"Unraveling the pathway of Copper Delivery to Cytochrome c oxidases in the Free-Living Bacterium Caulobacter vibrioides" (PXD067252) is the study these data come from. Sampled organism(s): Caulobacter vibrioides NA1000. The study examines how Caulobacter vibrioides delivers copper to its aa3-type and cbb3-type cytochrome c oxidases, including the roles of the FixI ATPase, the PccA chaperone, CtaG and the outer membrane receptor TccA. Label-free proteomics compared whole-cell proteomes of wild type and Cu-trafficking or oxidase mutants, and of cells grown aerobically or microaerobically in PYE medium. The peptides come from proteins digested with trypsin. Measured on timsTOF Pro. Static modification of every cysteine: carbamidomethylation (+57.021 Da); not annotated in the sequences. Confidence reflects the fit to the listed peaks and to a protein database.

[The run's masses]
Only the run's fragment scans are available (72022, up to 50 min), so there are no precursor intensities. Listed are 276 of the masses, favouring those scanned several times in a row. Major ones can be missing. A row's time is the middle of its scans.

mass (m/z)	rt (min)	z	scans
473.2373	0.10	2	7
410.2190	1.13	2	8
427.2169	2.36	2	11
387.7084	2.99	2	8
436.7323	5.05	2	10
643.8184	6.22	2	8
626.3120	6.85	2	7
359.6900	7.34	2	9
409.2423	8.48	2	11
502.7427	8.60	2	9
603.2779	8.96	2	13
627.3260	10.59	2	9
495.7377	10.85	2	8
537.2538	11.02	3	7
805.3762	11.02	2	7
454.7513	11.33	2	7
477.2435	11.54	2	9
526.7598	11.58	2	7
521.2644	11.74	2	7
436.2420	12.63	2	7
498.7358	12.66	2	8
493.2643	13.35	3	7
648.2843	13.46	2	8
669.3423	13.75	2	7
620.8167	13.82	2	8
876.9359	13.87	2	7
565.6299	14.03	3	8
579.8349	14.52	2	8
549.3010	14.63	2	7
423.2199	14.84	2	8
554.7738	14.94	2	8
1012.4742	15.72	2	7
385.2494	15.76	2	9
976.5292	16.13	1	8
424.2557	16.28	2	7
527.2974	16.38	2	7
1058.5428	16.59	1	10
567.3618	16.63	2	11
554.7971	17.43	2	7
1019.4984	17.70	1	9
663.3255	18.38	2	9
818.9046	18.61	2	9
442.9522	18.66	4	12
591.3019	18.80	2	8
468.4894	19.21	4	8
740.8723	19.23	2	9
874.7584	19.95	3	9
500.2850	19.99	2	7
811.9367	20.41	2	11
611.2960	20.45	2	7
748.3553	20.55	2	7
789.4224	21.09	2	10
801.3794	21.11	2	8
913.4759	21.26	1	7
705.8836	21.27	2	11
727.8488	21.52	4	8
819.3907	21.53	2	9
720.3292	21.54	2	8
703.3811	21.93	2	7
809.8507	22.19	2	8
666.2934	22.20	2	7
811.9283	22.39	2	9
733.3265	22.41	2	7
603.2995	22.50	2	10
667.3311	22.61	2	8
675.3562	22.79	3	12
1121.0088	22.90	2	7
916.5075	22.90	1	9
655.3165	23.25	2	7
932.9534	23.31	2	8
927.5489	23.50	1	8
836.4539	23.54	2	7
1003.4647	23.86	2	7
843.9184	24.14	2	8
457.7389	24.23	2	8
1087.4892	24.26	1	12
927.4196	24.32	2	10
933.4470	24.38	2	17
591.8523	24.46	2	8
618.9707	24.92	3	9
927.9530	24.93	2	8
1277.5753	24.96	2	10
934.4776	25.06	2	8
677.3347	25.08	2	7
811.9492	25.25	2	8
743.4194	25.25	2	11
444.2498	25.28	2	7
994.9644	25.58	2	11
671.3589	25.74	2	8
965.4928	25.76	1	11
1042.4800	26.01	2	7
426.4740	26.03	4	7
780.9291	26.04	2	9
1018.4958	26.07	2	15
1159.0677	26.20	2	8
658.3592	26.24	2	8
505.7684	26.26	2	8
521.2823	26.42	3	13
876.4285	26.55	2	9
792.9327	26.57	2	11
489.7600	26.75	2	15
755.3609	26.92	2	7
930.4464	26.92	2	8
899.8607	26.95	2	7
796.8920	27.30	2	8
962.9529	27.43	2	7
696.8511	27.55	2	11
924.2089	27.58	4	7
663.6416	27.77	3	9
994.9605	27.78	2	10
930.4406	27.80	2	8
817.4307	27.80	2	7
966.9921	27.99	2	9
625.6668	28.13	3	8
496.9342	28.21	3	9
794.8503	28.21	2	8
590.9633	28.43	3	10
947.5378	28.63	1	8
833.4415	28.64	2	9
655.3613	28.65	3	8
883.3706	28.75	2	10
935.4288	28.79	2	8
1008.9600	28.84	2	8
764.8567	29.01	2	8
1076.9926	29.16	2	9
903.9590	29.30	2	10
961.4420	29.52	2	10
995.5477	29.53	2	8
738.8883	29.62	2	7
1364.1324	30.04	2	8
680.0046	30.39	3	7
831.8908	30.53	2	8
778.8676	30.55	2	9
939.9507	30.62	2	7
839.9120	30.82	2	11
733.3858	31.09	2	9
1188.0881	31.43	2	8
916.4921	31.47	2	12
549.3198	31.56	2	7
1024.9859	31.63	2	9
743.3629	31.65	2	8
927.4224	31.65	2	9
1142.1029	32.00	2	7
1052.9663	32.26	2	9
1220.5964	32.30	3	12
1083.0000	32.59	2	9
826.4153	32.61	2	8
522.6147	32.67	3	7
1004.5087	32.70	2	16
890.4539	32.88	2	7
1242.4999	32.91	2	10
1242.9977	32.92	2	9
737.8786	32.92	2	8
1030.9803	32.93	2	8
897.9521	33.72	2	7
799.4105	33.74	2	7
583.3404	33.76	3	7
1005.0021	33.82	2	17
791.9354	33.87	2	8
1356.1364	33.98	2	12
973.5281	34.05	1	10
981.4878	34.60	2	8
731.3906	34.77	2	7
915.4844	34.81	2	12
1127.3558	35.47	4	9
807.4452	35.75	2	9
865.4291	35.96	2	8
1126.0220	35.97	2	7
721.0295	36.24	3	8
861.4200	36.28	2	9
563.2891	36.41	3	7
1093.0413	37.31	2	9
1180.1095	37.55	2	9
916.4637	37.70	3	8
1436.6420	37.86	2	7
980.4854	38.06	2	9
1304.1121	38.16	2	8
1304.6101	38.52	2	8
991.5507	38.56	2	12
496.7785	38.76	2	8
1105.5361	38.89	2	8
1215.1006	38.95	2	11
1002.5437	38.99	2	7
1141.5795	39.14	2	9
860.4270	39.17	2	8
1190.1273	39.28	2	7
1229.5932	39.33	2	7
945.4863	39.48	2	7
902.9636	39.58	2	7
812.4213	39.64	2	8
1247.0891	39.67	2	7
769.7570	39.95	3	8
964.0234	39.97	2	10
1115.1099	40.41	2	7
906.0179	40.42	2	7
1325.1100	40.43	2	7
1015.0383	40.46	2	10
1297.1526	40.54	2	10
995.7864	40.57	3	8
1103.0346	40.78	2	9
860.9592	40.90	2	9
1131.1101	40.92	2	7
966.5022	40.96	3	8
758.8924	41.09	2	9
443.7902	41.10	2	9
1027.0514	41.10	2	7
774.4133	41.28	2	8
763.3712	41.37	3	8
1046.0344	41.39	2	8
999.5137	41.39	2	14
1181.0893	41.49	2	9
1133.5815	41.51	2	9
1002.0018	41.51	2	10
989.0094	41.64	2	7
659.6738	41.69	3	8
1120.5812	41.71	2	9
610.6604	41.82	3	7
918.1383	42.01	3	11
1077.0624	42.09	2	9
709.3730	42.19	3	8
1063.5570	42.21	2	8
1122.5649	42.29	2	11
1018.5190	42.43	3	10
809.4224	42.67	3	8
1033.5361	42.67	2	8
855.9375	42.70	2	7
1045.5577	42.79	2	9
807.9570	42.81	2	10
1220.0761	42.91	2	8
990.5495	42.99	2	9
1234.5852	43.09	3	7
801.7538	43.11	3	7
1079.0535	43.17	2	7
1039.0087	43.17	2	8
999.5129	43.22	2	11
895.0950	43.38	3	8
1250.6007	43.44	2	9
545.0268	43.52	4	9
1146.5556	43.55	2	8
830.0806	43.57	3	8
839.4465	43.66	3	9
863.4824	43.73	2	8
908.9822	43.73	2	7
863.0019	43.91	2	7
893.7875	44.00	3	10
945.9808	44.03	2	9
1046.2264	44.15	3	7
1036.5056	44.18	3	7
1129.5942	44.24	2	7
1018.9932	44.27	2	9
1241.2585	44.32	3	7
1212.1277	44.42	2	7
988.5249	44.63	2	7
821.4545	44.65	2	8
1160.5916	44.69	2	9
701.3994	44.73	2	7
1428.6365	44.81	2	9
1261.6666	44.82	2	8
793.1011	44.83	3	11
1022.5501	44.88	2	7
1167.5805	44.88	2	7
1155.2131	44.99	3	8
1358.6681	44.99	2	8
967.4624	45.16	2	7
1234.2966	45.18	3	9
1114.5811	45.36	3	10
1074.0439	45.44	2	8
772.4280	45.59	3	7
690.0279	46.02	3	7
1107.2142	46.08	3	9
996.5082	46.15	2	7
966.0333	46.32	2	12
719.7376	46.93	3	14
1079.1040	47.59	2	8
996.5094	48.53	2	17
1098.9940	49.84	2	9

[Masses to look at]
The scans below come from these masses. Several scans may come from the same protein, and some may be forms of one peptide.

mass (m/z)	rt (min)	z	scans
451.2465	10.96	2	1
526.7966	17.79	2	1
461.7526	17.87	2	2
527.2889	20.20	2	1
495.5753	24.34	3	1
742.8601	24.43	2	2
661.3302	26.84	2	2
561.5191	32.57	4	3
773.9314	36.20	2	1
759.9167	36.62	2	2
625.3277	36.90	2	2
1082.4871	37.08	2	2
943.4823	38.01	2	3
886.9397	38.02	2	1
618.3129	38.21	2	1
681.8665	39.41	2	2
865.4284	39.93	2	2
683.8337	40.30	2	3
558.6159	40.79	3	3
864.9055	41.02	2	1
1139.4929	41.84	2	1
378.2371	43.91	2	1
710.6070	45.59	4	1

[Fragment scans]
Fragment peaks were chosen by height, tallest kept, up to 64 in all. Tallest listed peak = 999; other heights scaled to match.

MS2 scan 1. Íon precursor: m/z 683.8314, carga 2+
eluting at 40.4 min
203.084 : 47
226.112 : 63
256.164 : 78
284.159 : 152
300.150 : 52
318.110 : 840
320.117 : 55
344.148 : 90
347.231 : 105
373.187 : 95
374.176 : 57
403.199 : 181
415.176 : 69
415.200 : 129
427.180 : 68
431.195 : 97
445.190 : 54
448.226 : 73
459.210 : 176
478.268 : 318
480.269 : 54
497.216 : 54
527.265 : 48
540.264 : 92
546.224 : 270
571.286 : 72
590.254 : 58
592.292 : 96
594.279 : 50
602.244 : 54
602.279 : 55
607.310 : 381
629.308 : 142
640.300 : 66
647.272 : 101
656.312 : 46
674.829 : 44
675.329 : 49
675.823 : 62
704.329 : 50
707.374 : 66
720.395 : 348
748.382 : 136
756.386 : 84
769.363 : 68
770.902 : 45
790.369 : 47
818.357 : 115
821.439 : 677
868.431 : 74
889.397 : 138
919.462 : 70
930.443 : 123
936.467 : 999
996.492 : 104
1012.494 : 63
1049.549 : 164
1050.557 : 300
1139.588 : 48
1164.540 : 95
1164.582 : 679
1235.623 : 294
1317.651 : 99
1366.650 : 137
What each peak is:
347.231  y_3 +LSK
478.268  y_4 +M
607.310  y_5 +E
720.395  y_6 +L
821.439  y_7 +T
936.467  y_8 +D
1049.549  y_9 +L
1164.582  y_10 +D
1235.623  y_11 +A
203.084  b_2 +MA
318.110  b_3 +D
431.195  b_4 +L
546.224  b_5 +D
647.272  b_6 +T
889.397  b_8 +LE
403.199  a_4
674.829  precursor-H2O++
675.329  precursor-NH3++
1366.650  precursor
374.176  int LEM
445.190  int DLDT
459.210  int DTLE
Proposed peptide: MADLDTLEMLSK (99%)
From: protein O-GlcNAc transferase (CCNA_01164, A0A0H3C799)

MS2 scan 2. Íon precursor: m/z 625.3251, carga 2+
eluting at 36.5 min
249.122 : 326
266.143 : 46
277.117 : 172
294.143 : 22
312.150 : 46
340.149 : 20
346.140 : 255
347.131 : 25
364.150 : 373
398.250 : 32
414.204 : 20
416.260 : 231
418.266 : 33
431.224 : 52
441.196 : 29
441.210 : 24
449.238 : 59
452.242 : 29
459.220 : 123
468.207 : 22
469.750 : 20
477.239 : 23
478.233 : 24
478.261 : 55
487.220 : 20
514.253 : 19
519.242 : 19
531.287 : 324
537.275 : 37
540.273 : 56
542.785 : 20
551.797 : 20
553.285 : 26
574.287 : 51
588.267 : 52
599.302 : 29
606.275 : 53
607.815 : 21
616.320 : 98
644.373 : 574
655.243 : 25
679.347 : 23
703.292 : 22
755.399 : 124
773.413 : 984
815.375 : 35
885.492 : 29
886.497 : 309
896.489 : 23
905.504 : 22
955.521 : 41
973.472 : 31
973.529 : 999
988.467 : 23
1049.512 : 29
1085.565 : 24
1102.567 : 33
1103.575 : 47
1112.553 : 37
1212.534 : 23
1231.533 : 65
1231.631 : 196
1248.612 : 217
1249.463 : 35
What each peak is:
416.260  y_3 +QIR
531.287  y_4 +D
644.373  y_5 +L
773.413  y_6 +E
886.497  y_7 +I
973.529  y_8 +S
1102.567  y_9 +E
277.117  b_2 +FE
364.150  b_3 +S
606.275  b_5 +IE
398.250  y_3-H2O
755.399  y_6-H2O
955.521  y_8-H2O
478.261  y_8-H2O++
542.785  y_9-H2O++
346.140  b_3-H2O
459.220  b_4-H2O
588.267  b_5-H2O
249.122  a_2
616.320  precursor-H2O++
Proposed peptide: FESIELDQIR (99%)
From: 4-hydroxyphenylpyruvate dioxygenase (CCNA_02616, A0A0H3CB33)

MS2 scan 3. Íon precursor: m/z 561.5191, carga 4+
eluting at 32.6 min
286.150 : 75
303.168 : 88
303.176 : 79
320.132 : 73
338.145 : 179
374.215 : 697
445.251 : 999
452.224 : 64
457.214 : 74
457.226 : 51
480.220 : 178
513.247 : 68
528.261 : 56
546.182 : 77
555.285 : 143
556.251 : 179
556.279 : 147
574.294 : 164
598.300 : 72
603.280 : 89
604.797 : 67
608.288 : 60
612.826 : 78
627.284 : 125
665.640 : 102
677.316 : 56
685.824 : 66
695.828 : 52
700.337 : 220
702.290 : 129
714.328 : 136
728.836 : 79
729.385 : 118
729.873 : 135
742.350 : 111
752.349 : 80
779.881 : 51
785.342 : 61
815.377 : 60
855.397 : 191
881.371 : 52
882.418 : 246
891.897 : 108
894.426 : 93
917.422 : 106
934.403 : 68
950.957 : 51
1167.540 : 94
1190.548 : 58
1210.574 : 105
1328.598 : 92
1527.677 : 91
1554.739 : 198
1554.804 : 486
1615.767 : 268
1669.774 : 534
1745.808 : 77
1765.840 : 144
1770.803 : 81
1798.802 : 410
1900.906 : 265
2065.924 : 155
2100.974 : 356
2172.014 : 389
What each peak is:
303.176  y_2 +QR
374.215  y_3 +A
445.251  y_4 +A
574.294  y_5 +E
752.349  y_13++
882.418  y_15++ +FI
1900.906  y_16 +H
950.957  y_16++
677.316  y_17+++ +E
2100.974  y_18 +A
2172.014  y_19 +A
480.220  b_5
627.284  b_6 +F
855.397  b_8 +ID
1554.739  b_14
1669.774  b_15 +D
1798.802  b_16 +E
286.150  y_2-NH3
556.279  y_5-H2O
685.824  y_12-H2O++
1745.808  y_15-H2O
452.224  a_5
1770.803  a_16
338.145  int AEH
513.247  int HFID
Proposed peptide: AAAEHFIDIRPMSDDEAAQR (99%)
From: protein O-GlcNAc transferase (CCNA_01164, A0A0H3C799)

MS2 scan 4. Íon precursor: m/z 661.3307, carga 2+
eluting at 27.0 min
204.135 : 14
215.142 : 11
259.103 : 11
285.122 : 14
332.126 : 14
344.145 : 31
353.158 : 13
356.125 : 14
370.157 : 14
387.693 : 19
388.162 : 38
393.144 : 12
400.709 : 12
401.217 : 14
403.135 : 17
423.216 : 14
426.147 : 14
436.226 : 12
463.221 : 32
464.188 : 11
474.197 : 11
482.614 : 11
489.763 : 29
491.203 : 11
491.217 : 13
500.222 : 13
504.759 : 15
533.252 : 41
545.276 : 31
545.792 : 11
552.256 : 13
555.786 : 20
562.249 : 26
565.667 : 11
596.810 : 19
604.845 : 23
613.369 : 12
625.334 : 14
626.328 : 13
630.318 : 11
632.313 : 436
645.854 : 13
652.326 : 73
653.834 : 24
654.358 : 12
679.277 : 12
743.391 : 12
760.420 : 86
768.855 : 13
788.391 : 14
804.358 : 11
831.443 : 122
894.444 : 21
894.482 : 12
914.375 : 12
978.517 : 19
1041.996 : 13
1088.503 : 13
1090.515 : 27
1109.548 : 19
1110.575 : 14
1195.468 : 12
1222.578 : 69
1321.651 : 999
What each peak is:
632.313  y_5
760.420  y_6 +K
831.443  y_7 +A
978.517  y_8 +F
489.763  y_8++
1222.578  y_10 +DE
344.145  b_3 +VDE
491.217  b_4 +F
562.249  b_5 +A
743.391  y_6-NH3
1090.515  y_9-NH3
545.276  y_9-H2O++
463.221  a_4
652.326  precursor-H2O++
1321.651  precursor
Proposed peptide: VDEFAKPSWSR (99%)
From: Carboxypeptidase Q (CCNA_02627, A0A0H3CB13)

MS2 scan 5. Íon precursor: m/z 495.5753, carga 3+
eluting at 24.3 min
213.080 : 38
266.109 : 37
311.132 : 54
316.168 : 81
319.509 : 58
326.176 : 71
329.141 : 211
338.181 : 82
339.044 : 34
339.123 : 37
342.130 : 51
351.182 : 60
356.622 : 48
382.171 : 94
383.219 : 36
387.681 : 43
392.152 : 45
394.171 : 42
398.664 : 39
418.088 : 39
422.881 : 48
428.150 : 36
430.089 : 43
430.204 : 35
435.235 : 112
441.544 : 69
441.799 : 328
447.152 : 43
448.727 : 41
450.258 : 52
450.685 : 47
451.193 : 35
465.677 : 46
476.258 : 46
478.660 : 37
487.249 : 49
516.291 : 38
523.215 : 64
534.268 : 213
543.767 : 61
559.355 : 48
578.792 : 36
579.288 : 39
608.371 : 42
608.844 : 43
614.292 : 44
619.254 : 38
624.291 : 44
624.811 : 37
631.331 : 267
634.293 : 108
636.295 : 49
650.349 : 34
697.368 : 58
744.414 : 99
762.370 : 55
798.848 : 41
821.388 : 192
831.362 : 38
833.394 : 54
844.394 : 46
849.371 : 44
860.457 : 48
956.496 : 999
What each peak is:
338.181  y_2 +YR
631.331  y_5 +HGV
316.168  y_5++
744.414  y_6 +L
956.496  y_8 +PD
578.792  y_10++ +AE
329.141  b_3 +EAQ
476.258  y_4-H2O
534.268  y_9-H2O++
311.132  b_3-H2O
382.171  b_4-H2O
342.130  int EPD
Proposed peptide: EAQAEPDLHGVYR (90%)
From: protein O-GlcNAc transferase (CCNA_01164, A0A0H3C799)

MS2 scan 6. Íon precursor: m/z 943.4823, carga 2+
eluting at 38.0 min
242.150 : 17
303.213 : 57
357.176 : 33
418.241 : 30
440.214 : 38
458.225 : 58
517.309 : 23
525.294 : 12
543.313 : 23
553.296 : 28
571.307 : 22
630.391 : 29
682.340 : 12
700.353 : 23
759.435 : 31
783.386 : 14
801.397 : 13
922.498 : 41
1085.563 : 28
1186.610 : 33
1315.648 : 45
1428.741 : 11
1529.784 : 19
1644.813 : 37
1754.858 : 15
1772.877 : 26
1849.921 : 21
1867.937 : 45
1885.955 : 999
What each peak is:
303.213  y_2 +KR
418.241  y_3 +D
517.309  y_4 +V
630.391  y_5 +L
759.435  y_6 +E
922.498  y_7 +Y
1085.563  y_8 +Y
1186.610  y_9 +T
1315.648  y_10 +E
1428.741  y_11 +I
1529.784  y_12 +T
1644.813  y_13 +D
1772.877  y_14 +Q
242.150  b_2 +LQ
357.176  b_3 +D
458.225  b_4 +T
571.307  b_5 +I
700.353  b_6 +E
801.397  b_7 +T
1754.858  y_14-H2O
440.214  b_4-H2O
553.296  b_5-H2O
682.340  b_6-H2O
783.386  b_7-H2O
543.313  a_5
1885.955  precursor
Proposed peptide: LQDTIETYYELVDKR (99%)
From: 4-hydroxyphenylpyruvate dioxygenase (CCNA_02616, A0A0H3CB33)

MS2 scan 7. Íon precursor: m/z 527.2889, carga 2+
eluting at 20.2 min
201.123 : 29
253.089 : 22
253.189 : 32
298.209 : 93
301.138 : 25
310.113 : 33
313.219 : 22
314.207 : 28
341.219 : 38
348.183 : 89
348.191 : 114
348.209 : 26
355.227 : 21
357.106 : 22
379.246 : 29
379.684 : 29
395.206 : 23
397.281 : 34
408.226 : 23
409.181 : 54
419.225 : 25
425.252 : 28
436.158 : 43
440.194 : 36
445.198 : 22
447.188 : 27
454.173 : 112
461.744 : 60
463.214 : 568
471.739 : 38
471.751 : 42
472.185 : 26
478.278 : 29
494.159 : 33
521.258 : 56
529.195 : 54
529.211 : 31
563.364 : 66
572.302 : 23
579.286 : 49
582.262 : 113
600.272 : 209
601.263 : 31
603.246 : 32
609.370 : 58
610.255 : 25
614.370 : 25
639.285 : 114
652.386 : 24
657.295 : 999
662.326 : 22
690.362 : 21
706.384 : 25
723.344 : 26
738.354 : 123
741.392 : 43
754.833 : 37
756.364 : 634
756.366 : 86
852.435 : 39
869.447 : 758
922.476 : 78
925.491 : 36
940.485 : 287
What each peak is:
348.191  y_4
463.214  y_5 +N[+0.9840]
600.272  y_6 +H
657.295  y_7 +G
756.364  y_8 +V
869.447  y_9 +L
940.485  y_10 +A
298.209  b_3 +IAL
397.281  b_4 +V
706.384  b_7 +GHN[+0.9840]
582.262  y_6-H2O
639.285  y_7-H2O
738.354  y_8-H2O
922.476  y_10-H2O
461.744  y_10-H2O++
310.113  int GHN[+0.9840]
341.219  int ALVG
409.181  int VGHN[+0.9840]
Proposed peptide: IALVGHN[+0.9840]GSGK (99%)
From: ABC-type polysaccharide/polyol phosphate transport system, ATPase component (CCNA_00670, A0A0H3C5B4)

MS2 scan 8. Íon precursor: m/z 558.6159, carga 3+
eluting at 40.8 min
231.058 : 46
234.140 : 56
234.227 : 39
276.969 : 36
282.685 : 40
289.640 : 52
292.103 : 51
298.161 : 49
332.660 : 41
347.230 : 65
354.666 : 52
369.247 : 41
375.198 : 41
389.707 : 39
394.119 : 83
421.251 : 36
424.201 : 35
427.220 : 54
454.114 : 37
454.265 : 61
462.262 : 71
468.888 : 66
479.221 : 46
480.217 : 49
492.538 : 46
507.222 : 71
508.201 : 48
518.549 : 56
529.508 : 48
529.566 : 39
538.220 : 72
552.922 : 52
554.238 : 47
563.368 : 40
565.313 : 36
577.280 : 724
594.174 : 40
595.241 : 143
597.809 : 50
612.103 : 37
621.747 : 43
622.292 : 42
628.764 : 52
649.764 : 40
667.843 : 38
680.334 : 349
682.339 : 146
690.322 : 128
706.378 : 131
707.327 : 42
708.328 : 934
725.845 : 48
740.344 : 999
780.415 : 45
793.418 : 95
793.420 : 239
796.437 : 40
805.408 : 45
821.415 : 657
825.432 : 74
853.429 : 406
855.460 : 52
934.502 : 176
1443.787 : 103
What each peak is: no assignments
Proposed peptide: unknown

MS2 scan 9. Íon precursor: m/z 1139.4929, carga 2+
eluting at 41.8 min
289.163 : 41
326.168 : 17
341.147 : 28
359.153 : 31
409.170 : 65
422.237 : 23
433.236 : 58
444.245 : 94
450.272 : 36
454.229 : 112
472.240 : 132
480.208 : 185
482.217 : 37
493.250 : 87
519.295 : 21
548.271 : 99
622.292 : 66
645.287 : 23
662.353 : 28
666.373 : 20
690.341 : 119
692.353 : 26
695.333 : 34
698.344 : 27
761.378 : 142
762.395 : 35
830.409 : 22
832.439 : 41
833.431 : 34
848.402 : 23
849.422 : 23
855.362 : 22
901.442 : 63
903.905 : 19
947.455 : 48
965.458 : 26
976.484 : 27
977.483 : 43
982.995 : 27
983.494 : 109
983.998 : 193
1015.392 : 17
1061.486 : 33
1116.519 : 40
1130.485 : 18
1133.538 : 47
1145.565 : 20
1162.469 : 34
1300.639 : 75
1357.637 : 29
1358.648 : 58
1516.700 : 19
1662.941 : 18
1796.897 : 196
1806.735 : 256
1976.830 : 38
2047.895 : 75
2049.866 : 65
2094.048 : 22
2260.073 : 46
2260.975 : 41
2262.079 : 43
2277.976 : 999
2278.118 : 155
What each peak is:
433.236  y_4
548.271  y_5 +N[+0.9840]
695.333  y_6 +F
855.362  y_7 +C
1015.392  y_8 +C
1162.469  y_9 +F
1806.735  y_15
1976.830  y_17 +GL
2047.895  y_18 +A
359.153  b_4
472.240  b_5 +L
698.344  b_7 +PE
1116.519  b_11
341.147  b_4-H2O
454.229  b_5-H2O
444.245  a_5
1130.485  precursor-H2O++
2277.976  precursor
645.287  int PEDGFV
Proposed peptide: TEAGLPEDGFVFCCFN[+0.9840]GTQK (98%)
From: protein O-GlcNAc transferase (CCNA_01164, A0A0H3C799)

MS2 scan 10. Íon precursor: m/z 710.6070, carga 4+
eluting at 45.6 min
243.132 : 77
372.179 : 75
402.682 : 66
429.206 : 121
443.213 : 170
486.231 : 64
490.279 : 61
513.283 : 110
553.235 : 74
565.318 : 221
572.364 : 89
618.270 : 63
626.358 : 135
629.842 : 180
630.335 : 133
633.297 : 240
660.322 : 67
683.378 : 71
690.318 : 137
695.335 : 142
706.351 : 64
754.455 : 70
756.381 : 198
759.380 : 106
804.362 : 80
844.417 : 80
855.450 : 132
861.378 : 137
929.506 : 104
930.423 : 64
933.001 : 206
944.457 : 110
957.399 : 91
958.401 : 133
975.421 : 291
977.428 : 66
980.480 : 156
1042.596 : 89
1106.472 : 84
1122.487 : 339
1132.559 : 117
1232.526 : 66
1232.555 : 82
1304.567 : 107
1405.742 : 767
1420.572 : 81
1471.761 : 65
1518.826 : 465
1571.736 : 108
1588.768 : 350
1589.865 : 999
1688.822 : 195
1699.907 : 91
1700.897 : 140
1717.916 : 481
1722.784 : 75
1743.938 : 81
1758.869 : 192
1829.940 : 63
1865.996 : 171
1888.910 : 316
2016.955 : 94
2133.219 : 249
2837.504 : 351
What each peak is:
572.364  y_4
929.506  y_7 +ELD
1042.596  y_8 +I
565.318  y_9++ +S
629.842  y_10++ +E
1405.742  y_11 +F
1518.826  y_12 +L
1589.865  y_13 +A
1717.916  y_14 +Q
933.001  y_15++ +F
429.206  b_4
486.231  b_5 +G
633.297  b_6 +F
690.318  b_7 +G
804.362  b_8 +N
402.682  b_8++
861.378  b_9 +G
975.421  b_10 +N
1122.487  b_11 +F
513.283  y_8-NH3++
1699.907  y_14-H2O
1700.897  y_14-NH3
957.399  b_10-H2O
958.401  b_10-NH3
553.235  b_11-NH3++
1232.555  b_12-H2O
1304.567  b_13-NH3
706.351  precursor-NH3++++
243.132  int IE
Proposed peptide: KGNEGFGNGNFQALFESIELDQIRR (99%)
From: 4-hydroxyphenylpyruvate dioxygenase (CCNA_02616, A0A0H3CB33)
Probable co-eluting peptide: RGLEAVKPGATLGDIGHAIQSYVEAQR, 4+, precursor 709.88. Ions: b_6 626.358, b_7 754.455, y_8 980.480, y_13 1471.761, b_18 1743.938

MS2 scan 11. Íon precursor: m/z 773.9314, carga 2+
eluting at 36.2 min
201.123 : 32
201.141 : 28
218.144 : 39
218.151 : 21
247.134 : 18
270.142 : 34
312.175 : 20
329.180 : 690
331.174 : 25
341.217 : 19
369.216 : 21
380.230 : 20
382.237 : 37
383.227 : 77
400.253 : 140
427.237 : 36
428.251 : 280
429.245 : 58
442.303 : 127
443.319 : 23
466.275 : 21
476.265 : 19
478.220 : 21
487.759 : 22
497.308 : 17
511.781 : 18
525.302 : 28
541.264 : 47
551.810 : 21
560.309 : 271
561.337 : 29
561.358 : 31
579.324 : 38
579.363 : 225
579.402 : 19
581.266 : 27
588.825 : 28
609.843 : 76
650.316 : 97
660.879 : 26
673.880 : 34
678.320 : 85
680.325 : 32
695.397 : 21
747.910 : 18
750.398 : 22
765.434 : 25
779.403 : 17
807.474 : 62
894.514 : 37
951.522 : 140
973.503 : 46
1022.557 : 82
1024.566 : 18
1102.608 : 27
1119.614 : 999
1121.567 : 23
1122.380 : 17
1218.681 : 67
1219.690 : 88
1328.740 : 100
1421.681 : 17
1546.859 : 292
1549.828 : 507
What each peak is:
442.303  y_4
579.363  y_5 +H
807.474  y_7 +LD
894.514  y_8 +S
951.522  y_9 +G
476.265  y_9++
1022.557  y_10 +A
511.781  y_10++
1119.614  y_11 +P
560.309  y_11++
1218.681  y_12 +V
609.843  y_12++
673.880  y_13++ +Q
201.123  b_2 +SL
329.180  b_3 +Q
428.251  b_4 +V
525.302  b_5 +P
1328.740  y_13-H2O
400.253  a_4
497.308  a_5
1546.859  precursor
341.217  int LQV
541.264  int PAGSLD
1219.690  y_12 13C
Proposed peptide: SLQVPAGSLDHPVVK (99%)
From: Carboxypeptidase Q (CCNA_02627, A0A0H3CB13)

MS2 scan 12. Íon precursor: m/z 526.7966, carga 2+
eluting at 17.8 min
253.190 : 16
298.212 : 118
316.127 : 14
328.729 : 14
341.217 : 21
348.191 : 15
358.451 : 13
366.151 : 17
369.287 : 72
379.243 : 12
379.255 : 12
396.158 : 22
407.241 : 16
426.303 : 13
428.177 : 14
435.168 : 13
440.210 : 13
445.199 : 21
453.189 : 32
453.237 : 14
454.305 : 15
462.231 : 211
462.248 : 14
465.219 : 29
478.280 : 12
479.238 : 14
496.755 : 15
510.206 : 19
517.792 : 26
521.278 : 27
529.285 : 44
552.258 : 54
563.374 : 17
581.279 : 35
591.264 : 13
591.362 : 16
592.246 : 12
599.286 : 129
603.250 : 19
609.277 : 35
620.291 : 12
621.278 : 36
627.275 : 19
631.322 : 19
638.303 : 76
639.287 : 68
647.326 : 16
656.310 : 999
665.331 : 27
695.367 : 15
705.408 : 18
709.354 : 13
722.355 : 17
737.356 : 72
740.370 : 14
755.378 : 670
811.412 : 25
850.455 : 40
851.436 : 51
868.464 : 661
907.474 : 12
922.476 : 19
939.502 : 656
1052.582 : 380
Compared with scan 7, this peptide measures about 0.98 Da lighter. Recurring here: that scan's b_3 and y_4. Shifted by that mass: that scan's b_7 to 705.408, y_5 to 462.231, y_6 to 599.286, y_7 to 656.310, y_8 to 755.378.
What each peak is:
348.191  y_4
462.231  y_5 +N
599.286  y_6 +H
656.310  y_7 +G
755.378  y_8 +V
868.464  y_9 +L
939.502  y_10 +A
298.212  b_3 +IAL
454.305  b_5 +VG
591.362  b_6 +H
705.408  b_7 +N
445.199  y_5-NH3
581.279  y_6-H2O
638.303  y_7-H2O
639.287  y_7-NH3
850.455  y_9-H2O
851.436  y_9-NH3
922.476  y_10-NH3
517.792  precursor-H2O++
1052.582  precursor
316.127  int NGSG
341.217  int ALVG
366.151  int GHNG
407.241  int LVGH
Proposed peptide: IALVGHNGSGK (99%)
From: ABC-type polysaccharide/polyol phosphate transport system, ATPase component (CCNA_00670, A0A0H3C5B4)

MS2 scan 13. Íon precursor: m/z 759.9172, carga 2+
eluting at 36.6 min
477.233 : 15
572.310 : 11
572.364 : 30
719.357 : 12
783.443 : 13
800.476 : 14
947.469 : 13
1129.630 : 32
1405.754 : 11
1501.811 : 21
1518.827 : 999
What each peak is:
572.364  y_4
800.476  y_6 +LD
1129.630  y_9 +SIE
1405.754  y_11 +FE
477.233  b_4
719.357  b_6 +IE
947.469  b_8 +LD
783.443  y_6-NH3
572.310  b_5-H2O
1518.827  precursor
Proposed peptide: LFESIELDQIRR (90%)
From: 4-hydroxyphenylpyruvate dioxygenase (CCNA_02616, A0A0H3CB33)

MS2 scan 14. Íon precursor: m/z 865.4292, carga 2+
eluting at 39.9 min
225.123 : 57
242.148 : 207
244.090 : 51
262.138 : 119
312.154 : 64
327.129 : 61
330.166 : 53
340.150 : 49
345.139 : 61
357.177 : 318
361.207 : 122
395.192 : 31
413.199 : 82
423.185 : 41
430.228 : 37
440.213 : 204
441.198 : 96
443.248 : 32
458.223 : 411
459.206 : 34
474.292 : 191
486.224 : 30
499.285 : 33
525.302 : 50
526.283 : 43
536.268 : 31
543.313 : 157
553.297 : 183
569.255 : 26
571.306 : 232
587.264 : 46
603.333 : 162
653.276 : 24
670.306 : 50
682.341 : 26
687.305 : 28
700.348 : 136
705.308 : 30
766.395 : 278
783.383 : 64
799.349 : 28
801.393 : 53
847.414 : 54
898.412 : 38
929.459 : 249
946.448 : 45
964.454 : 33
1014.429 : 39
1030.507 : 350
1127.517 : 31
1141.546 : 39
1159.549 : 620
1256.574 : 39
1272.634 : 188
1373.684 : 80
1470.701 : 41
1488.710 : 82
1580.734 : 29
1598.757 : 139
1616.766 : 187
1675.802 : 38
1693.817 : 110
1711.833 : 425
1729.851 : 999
Against scan 6, the neutral mass is about 156.11 Da lighter. Recurring here: scan 6's b_2, b_3, b_4, b_5, b_6 and b_7. Shifted by that mass: that scan's y_3 to 262.138 (y_2 here), y_4 to 361.207 (y_3 here), y_5 to 474.292 (y_4 here), y_6 to 603.333 (y_5 here), y_7 to 766.395 (y_6 here).
What each peak is:
262.138  y_2 +DK
361.207  y_3 +V
474.292  y_4 +L
603.333  y_5 +E
766.395  y_6 +Y
929.459  y_7 +Y
1030.507  y_8 +T
1159.549  y_9 +E
1272.634  y_10 +I
1373.684  y_11 +T
1488.710  y_12 +D
1616.766  y_13 +Q
242.148  b_2 +LQ
357.177  b_3 +D
458.223  b_4 +T
571.306  b_5 +I
700.348  b_6 +E
801.393  b_7 +T
964.454  b_8 +Y
1127.517  b_9 +Y
1256.574  b_10 +E
1141.546  y_9-H2O
1470.701  y_12-H2O
1598.757  y_13-H2O
225.123  b_2-NH3
340.150  b_3-NH3
440.213  b_4-H2O
441.198  b_4-NH3
553.297  b_5-H2O
682.341  b_6-H2O
783.383  b_7-H2O
946.448  b_8-H2O
430.228  a_4
543.313  a_5
1729.851  precursor
244.090  int QD
312.154  int DTI-H2O
327.129  int QDT-H2O
330.166  int DTI
345.139  int QDT
459.206  int DTIE
569.255  int YYEL
Proposed peptide: LQDTIETYYELVDK (99%)
From: 4-hydroxyphenylpyruvate dioxygenase (CCNA_02616, A0A0H3CB33)

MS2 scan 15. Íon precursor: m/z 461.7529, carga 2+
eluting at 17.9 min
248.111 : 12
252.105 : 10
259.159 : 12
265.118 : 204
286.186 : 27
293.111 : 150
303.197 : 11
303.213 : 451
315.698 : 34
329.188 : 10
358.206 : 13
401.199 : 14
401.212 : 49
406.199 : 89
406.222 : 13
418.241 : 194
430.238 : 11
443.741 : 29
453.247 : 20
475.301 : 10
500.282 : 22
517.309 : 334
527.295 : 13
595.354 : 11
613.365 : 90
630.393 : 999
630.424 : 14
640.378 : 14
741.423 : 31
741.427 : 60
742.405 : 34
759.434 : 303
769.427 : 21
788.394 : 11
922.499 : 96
Relative to scan 6, the neutral mass is about 963.46 Da lighter. The peaks in common include that scan's y_2, y_3, y_4, y_5 and y_6.
What each peak is:
303.213  y_2 +KR
418.241  y_3 +D
517.309  y_4 +V
259.159  y_4++
630.393  y_5 +L
315.698  y_5++
759.434  y_6 +E
293.111  b_2 +YE
406.199  b_3 +L
286.186  y_2-NH3
401.212  y_3-NH3
500.282  y_4-NH3
613.365  y_5-NH3
741.427  y_6-H2O
742.405  y_6-NH3
265.118  a_2
453.247  precursor-NH3++
922.499  precursor
Proposed peptide: YELVDKR (99%)
From: 4-hydroxyphenylpyruvate dioxygenase (CCNA_02616, A0A0H3CB33)

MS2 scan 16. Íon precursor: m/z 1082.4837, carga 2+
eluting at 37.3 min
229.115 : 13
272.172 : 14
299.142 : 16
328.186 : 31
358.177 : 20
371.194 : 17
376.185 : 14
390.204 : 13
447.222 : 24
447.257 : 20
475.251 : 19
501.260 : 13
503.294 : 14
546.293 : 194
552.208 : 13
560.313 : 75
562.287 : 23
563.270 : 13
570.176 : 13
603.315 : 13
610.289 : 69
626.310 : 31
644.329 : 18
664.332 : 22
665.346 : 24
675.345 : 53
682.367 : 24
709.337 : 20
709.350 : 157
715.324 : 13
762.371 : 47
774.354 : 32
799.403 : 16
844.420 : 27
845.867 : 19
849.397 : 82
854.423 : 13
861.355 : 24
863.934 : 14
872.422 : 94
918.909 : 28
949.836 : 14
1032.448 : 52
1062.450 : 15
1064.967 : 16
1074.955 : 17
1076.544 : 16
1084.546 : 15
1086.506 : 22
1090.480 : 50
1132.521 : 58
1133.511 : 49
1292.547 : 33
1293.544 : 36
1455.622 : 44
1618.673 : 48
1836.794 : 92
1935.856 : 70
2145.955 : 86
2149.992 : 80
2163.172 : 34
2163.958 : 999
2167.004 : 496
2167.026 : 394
What each peak is:
390.204  y_3 +NTR
503.294  y_4 +L
560.313  y_5 +G
675.345  y_6 +D
762.371  y_7 +S
849.397  y_8 +S
1132.521  y_11 +GPE
1292.547  y_12 +C
1455.622  y_13 +Y
1618.673  y_14 +Y
1836.794  y_16 +FA
918.909  y_16++
1935.856  y_17 +V
229.115  b_2 +VE
328.186  b_3 +V
475.251  b_4 +F
546.293  b_5 +A
709.350  b_6 +Y
872.422  b_7 +Y
1032.448  b_8 +C
854.423  b_7-H2O
447.257  a_4
844.420  a_7
2163.958  precursor
358.177  int EVF-H2O
376.185  int EVF
447.222  int EVFA
1293.544  y_12 13C
Proposed peptide: VEVFAYYCGPESSDGLNTR (99%)
From: protein O-GlcNAc transferase (CCNA_01164, A0A0H3C799)

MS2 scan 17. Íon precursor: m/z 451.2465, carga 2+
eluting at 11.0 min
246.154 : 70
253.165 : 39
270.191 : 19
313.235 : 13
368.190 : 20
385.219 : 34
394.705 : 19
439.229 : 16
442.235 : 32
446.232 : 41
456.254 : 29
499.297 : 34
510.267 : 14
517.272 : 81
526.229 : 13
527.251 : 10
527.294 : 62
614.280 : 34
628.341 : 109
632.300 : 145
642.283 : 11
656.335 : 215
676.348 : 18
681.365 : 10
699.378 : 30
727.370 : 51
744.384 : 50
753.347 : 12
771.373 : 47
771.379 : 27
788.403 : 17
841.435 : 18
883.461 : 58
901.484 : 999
What each peak is:
246.154  y_2 +AR
446.232  y_4 +AE
517.272  y_5 +A
632.300  y_6 +D
788.403  y_7 +R
394.705  y_7++
270.191  b_2 +LR
385.219  b_3 +D
456.254  b_4 +A
527.294  b_5 +A
656.335  b_6 +E
727.370  b_7 +A
614.280  y_6-H2O
771.373  y_7-NH3
253.165  b_2-NH3
368.190  b_3-NH3
439.229  b_4-NH3
510.267  b_5-NH3
499.297  a_5
628.341  a_6
699.378  a_7
442.235  precursor-H2O++
901.484  precursor
Proposed peptide: LRDAAEAR (99%)
From: protein O-GlcNAc transferase (CCNA_01164, A0A0H3C799)

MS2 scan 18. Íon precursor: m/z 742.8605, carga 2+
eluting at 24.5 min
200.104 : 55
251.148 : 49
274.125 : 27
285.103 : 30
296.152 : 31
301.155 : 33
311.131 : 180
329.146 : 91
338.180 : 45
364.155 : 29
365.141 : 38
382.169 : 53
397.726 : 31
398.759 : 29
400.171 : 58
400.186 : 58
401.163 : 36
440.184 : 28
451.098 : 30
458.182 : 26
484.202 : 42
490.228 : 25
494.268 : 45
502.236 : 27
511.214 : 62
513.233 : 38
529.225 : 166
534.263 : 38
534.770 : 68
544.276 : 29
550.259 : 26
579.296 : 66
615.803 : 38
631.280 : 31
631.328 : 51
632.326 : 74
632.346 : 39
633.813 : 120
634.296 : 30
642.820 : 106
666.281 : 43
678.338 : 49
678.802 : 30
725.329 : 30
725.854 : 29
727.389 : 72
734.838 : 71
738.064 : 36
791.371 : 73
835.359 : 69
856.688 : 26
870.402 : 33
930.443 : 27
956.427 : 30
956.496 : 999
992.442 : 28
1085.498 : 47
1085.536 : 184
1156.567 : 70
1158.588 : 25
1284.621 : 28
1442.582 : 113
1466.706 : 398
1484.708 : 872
The same neutral mass as scan 5, at another charge and at about the same time. Shared peaks include that scan's b_3, y_2, y_5 and y_8.
What each peak is:
338.180  y_2 +YR
494.268  y_4 +GV
631.328  y_5 +H
956.496  y_8 +PDL
1085.536  y_9 +E
1156.567  y_10 +A
1284.621  y_11 +Q
642.820  y_11++
678.338  y_12++ +A
329.146  b_3 +EAQ
400.186  b_4 +A
529.225  b_5 +E
727.389  y_6-NH3
534.263  y_9-H2O++
633.813  y_11-H2O++
634.296  y_11-NH3++
311.131  b_3-H2O
382.169  b_4-H2O
511.214  b_5-H2O
301.155  a_3
1484.708  precursor
200.104  int AQ
251.148  int LH
Proposed peptide: EAQAEPDLHGVYR (99%)
From: protein O-GlcNAc transferase (CCNA_01164, A0A0H3C799)

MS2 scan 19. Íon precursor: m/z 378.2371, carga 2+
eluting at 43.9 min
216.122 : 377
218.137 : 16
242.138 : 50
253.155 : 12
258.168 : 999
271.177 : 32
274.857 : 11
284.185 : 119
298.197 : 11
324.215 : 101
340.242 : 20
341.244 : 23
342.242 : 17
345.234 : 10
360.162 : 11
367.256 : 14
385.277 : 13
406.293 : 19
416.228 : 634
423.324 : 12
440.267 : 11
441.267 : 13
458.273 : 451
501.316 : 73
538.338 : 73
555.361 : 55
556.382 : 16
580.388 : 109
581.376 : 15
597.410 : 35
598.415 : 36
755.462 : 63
What each peak is:
755.462  precursor
Proposed peptide: LIGDLPK (30%)
From: Carboxypeptidase Q (CCNA_02627, A0A0H3CB13), if the peptide is right

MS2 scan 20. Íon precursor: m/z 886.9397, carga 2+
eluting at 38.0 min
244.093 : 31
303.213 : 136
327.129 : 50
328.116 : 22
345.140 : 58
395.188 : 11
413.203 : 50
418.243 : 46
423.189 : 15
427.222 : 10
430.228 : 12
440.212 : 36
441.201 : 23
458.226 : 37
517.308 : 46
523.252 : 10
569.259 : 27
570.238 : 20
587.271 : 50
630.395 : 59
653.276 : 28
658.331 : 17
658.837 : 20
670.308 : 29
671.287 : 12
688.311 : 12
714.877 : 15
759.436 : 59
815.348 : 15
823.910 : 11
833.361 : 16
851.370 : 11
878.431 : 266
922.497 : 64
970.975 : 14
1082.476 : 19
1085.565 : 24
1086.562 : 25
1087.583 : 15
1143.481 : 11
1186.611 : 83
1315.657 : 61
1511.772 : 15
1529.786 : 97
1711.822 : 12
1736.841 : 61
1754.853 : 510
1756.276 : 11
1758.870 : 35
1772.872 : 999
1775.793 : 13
Relative to scan 6, the neutral mass is about 113.09 Da lighter. Recurring here: scan 6's y_4, y_5, y_6, y_7, y_8, y_9, y_10 and y_12. Shifted by that mass: scan 6's b_3 to 244.093 (b_2 here), b_4 to 345.140 (b_3 here), b_5 to 458.226 (b_4 here), b_6 to 587.271 (b_5 here), b_7 to 688.311 (b_6 here).
What each peak is:
303.213  y_2 +KR
418.243  y_3 +D
517.308  y_4 +V
630.395  y_5 +L
759.436  y_6 +E
922.497  y_7 +Y
1085.565  y_8 +Y
1186.611  y_9 +T
1315.657  y_10 +E
658.331  y_10++
714.877  y_11++ +I
1529.786  y_12 +T
244.093  b_2 +QD
345.140  b_3 +T
458.226  b_4 +I
587.271  b_5 +E
688.311  b_6 +T
851.370  b_7 +Y
1143.481  b_9 +YE
1511.772  y_12-H2O
327.129  b_3-H2O
328.116  b_3-NH3
440.212  b_4-H2O
441.201  b_4-NH3
569.259  b_5-H2O
570.238  b_5-NH3
670.308  b_6-H2O
671.287  b_6-NH3
833.361  b_7-H2O
430.228  a_4
878.431  precursor-NH3++
1772.872  precursor
658.837  y_10++ 13C
1086.562  y_8 13C
Proposed peptide: QDTIETYYELVDKR (99%)
From: 4-hydroxyphenylpyruvate dioxygenase (CCNA_02616, A0A0H3CB33)

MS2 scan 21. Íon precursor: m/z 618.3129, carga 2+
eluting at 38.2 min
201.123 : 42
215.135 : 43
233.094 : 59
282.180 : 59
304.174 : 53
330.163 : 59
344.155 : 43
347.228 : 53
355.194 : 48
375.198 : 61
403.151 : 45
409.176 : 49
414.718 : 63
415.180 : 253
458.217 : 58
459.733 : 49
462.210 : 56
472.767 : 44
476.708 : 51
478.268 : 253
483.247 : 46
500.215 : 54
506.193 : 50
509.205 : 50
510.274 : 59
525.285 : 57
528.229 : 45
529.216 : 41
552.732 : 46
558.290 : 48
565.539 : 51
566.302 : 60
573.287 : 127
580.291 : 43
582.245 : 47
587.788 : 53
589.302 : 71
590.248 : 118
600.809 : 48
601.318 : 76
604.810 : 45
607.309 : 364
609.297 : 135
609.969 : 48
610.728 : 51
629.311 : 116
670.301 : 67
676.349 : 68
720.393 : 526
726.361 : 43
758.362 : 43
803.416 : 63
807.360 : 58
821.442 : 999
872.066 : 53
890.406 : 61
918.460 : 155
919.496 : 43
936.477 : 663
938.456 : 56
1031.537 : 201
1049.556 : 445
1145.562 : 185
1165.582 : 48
Against scan 1, this peptide measures about 131.04 Da lighter. Shared peaks include that scan's y_3, y_4, y_5, y_6, y_7, y_8 and y_9. Moved by the same mass: scan 1's b_5 to 415.180 (b_4 here), b_8 to 758.362 (b_7 here).
What each peak is:
347.228  y_3 +LSK
478.268  y_4 +M
607.309  y_5 +E
720.393  y_6 +L
821.442  y_7 +T
936.477  y_8 +D
1049.556  y_9 +L
525.285  y_9++
415.180  b_4
629.311  b_6 +TL
758.362  b_7 +E
589.302  y_5-H2O
918.460  y_8-H2O
459.733  y_8-H2O++
1031.537  y_9-H2O
601.318  a_6
609.297  precursor-H2O++
201.123  int LS
330.163  int LDT
Proposed peptide: ADLDTLEMLSK (99%)
From: protein O-GlcNAc transferase (CCNA_01164, A0A0H3C799)

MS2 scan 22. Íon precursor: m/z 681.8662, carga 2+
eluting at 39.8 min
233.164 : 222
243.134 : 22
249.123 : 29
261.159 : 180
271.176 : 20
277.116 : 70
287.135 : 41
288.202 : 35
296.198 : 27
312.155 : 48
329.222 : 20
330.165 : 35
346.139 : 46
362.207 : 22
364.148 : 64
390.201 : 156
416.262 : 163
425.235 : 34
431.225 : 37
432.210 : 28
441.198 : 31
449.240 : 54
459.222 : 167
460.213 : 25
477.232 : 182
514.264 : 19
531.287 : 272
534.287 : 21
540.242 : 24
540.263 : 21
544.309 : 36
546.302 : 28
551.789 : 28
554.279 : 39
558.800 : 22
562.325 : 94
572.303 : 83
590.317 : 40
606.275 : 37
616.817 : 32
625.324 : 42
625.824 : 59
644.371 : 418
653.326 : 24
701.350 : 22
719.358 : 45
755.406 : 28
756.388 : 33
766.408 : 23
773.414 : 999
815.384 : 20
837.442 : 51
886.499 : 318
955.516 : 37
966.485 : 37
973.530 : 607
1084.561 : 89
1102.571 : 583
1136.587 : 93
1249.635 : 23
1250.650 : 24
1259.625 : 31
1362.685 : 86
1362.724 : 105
Compared with scan 2, this peptide measures about 113.08 Da heavier. Shared peaks include scan 2's y_3, y_4, y_5, y_6, y_7, y_8 and y_9. Moved by the same mass: scan 2's b_2 to 390.201 (b_3 here), b_3 to 477.232 (b_4 here), b_5 to 719.358 (b_6 here).
What each peak is:
288.202  y_2 +IR
416.262  y_3 +Q
531.287  y_4 +D
644.371  y_5 +L
773.414  y_6 +E
886.499  y_7 +I
973.530  y_8 +S
1102.571  y_9 +E
551.789  y_9++
1249.635  y_10 +F
625.324  y_10++
261.159  b_2 +LF
390.201  b_3 +E
477.232  b_4 +S
590.317  b_5 +I
719.358  b_6 +E
271.176  y_2-NH3
514.264  y_4-NH3
755.406  y_6-H2O
756.388  y_6-NH3
955.516  y_8-H2O
1084.561  y_9-H2O
459.222  b_4-H2O
572.303  b_5-H2O
701.350  b_6-H2O
233.164  a_2
362.207  a_3
449.240  a_4
562.325  a_5
1362.724  precursor
243.134  int IE
249.123  int FE-CO
277.116  int FE
312.155  int ESI-H2O
330.165  int ESI
346.139  int FES-H2O
364.148  int FES
625.824  y_10++ 13C
Proposed peptide: LFESIELDQIR (99%)
From: 4-hydroxyphenylpyruvate dioxygenase (CCNA_02616, A0A0H3CB33)

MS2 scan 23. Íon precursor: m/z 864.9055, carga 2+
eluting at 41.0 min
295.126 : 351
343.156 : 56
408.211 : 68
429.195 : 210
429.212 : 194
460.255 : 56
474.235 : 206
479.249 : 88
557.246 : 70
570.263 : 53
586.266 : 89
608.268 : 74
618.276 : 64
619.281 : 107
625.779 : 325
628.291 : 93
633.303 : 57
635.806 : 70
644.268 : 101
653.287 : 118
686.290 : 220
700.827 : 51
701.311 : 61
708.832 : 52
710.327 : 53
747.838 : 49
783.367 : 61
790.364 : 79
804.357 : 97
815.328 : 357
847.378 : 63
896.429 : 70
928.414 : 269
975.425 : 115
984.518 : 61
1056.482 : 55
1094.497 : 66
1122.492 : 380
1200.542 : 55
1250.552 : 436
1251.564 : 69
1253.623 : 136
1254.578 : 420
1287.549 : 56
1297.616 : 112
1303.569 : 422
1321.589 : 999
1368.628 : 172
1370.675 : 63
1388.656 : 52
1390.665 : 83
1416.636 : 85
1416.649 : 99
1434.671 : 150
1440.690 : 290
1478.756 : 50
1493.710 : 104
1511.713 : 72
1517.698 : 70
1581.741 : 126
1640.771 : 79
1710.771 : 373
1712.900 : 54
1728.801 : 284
Relative to scan 10, this peptide measures about 1110.60 Da lighter. Shared peaks include scan 10's b_4, b_6, b_8, b_10 and b_11.
What each peak is:
295.126  y_2 +FE
408.211  y_3 +L
479.249  y_4 +A
429.212  b_4
633.303  b_6 +GF
804.357  b_8 +GN
975.425  b_10 +GN
1122.492  b_11 +F
1250.552  b_12 +Q
625.779  b_12++
1321.589  b_13 +A
1434.671  b_14 +L
1581.741  b_15 +F
1303.569  b_13-H2O
1416.649  b_14-H2O
708.832  b_14-H2O++
1094.497  a_11
1728.801  precursor
460.255  int FQAL
1251.564  b_12 13C
Proposed peptide: KGNEGFGNGNFQALFE (99%)
From: 4-hydroxyphenylpyruvate dioxygenase (CCNA_02616, A0A0H3CB33)

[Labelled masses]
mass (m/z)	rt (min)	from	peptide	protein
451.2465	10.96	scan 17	LRDAAEAR	protein O-GlcNAc transferase (A0A0H3C799)
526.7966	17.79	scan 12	IALVGHNGSGK	ABC-type polysaccharide/polyol phosphate transport system, ATPase component (A0A0H3C5B4)
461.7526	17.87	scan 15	YELVDKR	4-hydroxyphenylpyruvate dioxygenase (A0A0H3CB33)
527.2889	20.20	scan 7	IALVGHN[+0.9840]GSGK	ABC-type polysaccharide/polyol phosphate transport system, ATPase component (A0A0H3C5B4)
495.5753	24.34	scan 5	EAQAEPDLHGVYR	protein O-GlcNAc transferase (A0A0H3C799)
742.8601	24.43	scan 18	EAQAEPDLHGVYR	protein O-GlcNAc transferase (A0A0H3C799)
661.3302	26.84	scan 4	VDEFAKPSWSR	Carboxypeptidase Q (A0A0H3CB13)
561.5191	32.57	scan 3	AAAEHFIDIRPMSDDEAAQR	protein O-GlcNAc transferase (A0A0H3C799)
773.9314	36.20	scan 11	SLQVPAGSLDHPVVK	Carboxypeptidase Q (A0A0H3CB13)
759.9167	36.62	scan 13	LFESIELDQIRR	4-hydroxyphenylpyruvate dioxygenase (A0A0H3CB33)
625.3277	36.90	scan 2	FESIELDQIR	4-hydroxyphenylpyruvate dioxygenase (A0A0H3CB33)
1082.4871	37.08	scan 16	VEVFAYYCGPESSDGLNTR	protein O-GlcNAc transferase (A0A0H3C799)
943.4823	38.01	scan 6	LQDTIETYYELVDKR	4-hydroxyphenylpyruvate dioxygenase (A0A0H3CB33)
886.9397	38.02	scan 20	QDTIETYYELVDKR	4-hydroxyphenylpyruvate dioxygenase (A0A0H3CB33)
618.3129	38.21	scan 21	ADLDTLEMLSK	protein O-GlcNAc transferase (A0A0H3C799)
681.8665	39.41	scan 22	LFESIELDQIR	4-hydroxyphenylpyruvate dioxygenase (A0A0H3CB33)
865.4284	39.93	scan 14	LQDTIETYYELVDK	4-hydroxyphenylpyruvate dioxygenase (A0A0H3CB33)
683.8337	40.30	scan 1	MADLDTLEMLSK	protein O-GlcNAc transferase (A0A0H3C799)
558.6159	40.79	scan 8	unknown	-
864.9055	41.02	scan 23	KGNEGFGNGNFQALFE	4-hydroxyphenylpyruvate dioxygenase (A0A0H3CB33)
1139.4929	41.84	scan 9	TEAGLPEDGFVFCCFN[+0.9840]GTQK	protein O-GlcNAc transferase (A0A0H3C799)
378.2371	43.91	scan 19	LIGDLPK (only a guess)	Carboxypeptidase Q (A0A0H3CB13), if the peptide is right
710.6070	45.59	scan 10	KGNEGFGNGNFQALFESIELDQIRR	4-hydroxyphenylpyruvate dioxygenase (A0A0H3CB33)

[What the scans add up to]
- Scans 1, 3, 5, 9, 16, 17, 18 and 21: 7 peptides of protein O-GlcNAc transferase (CCNA_01164, A0A0H3C799). These scans cover residues 1-12, 281-299, 302-321, 413-432, 466-473 and 636-648 of its 672 residues.
- Scans 2, 6, 10, 13, 14, 15, 20, 22 and 23: 9 peptides of 4-hydroxyphenylpyruvate dioxygenase (CCNA_02616, A0A0H3CB33). These scans cover residues 264-278 and 326-350 of its 357 residues.
- Scans 4 and 11: 2 peptides of Carboxypeptidase Q (CCNA_02627, A0A0H3CB13). These scans cover residues 84-94 and 357-371 of its 467 residues. Scan 19 may belong here too.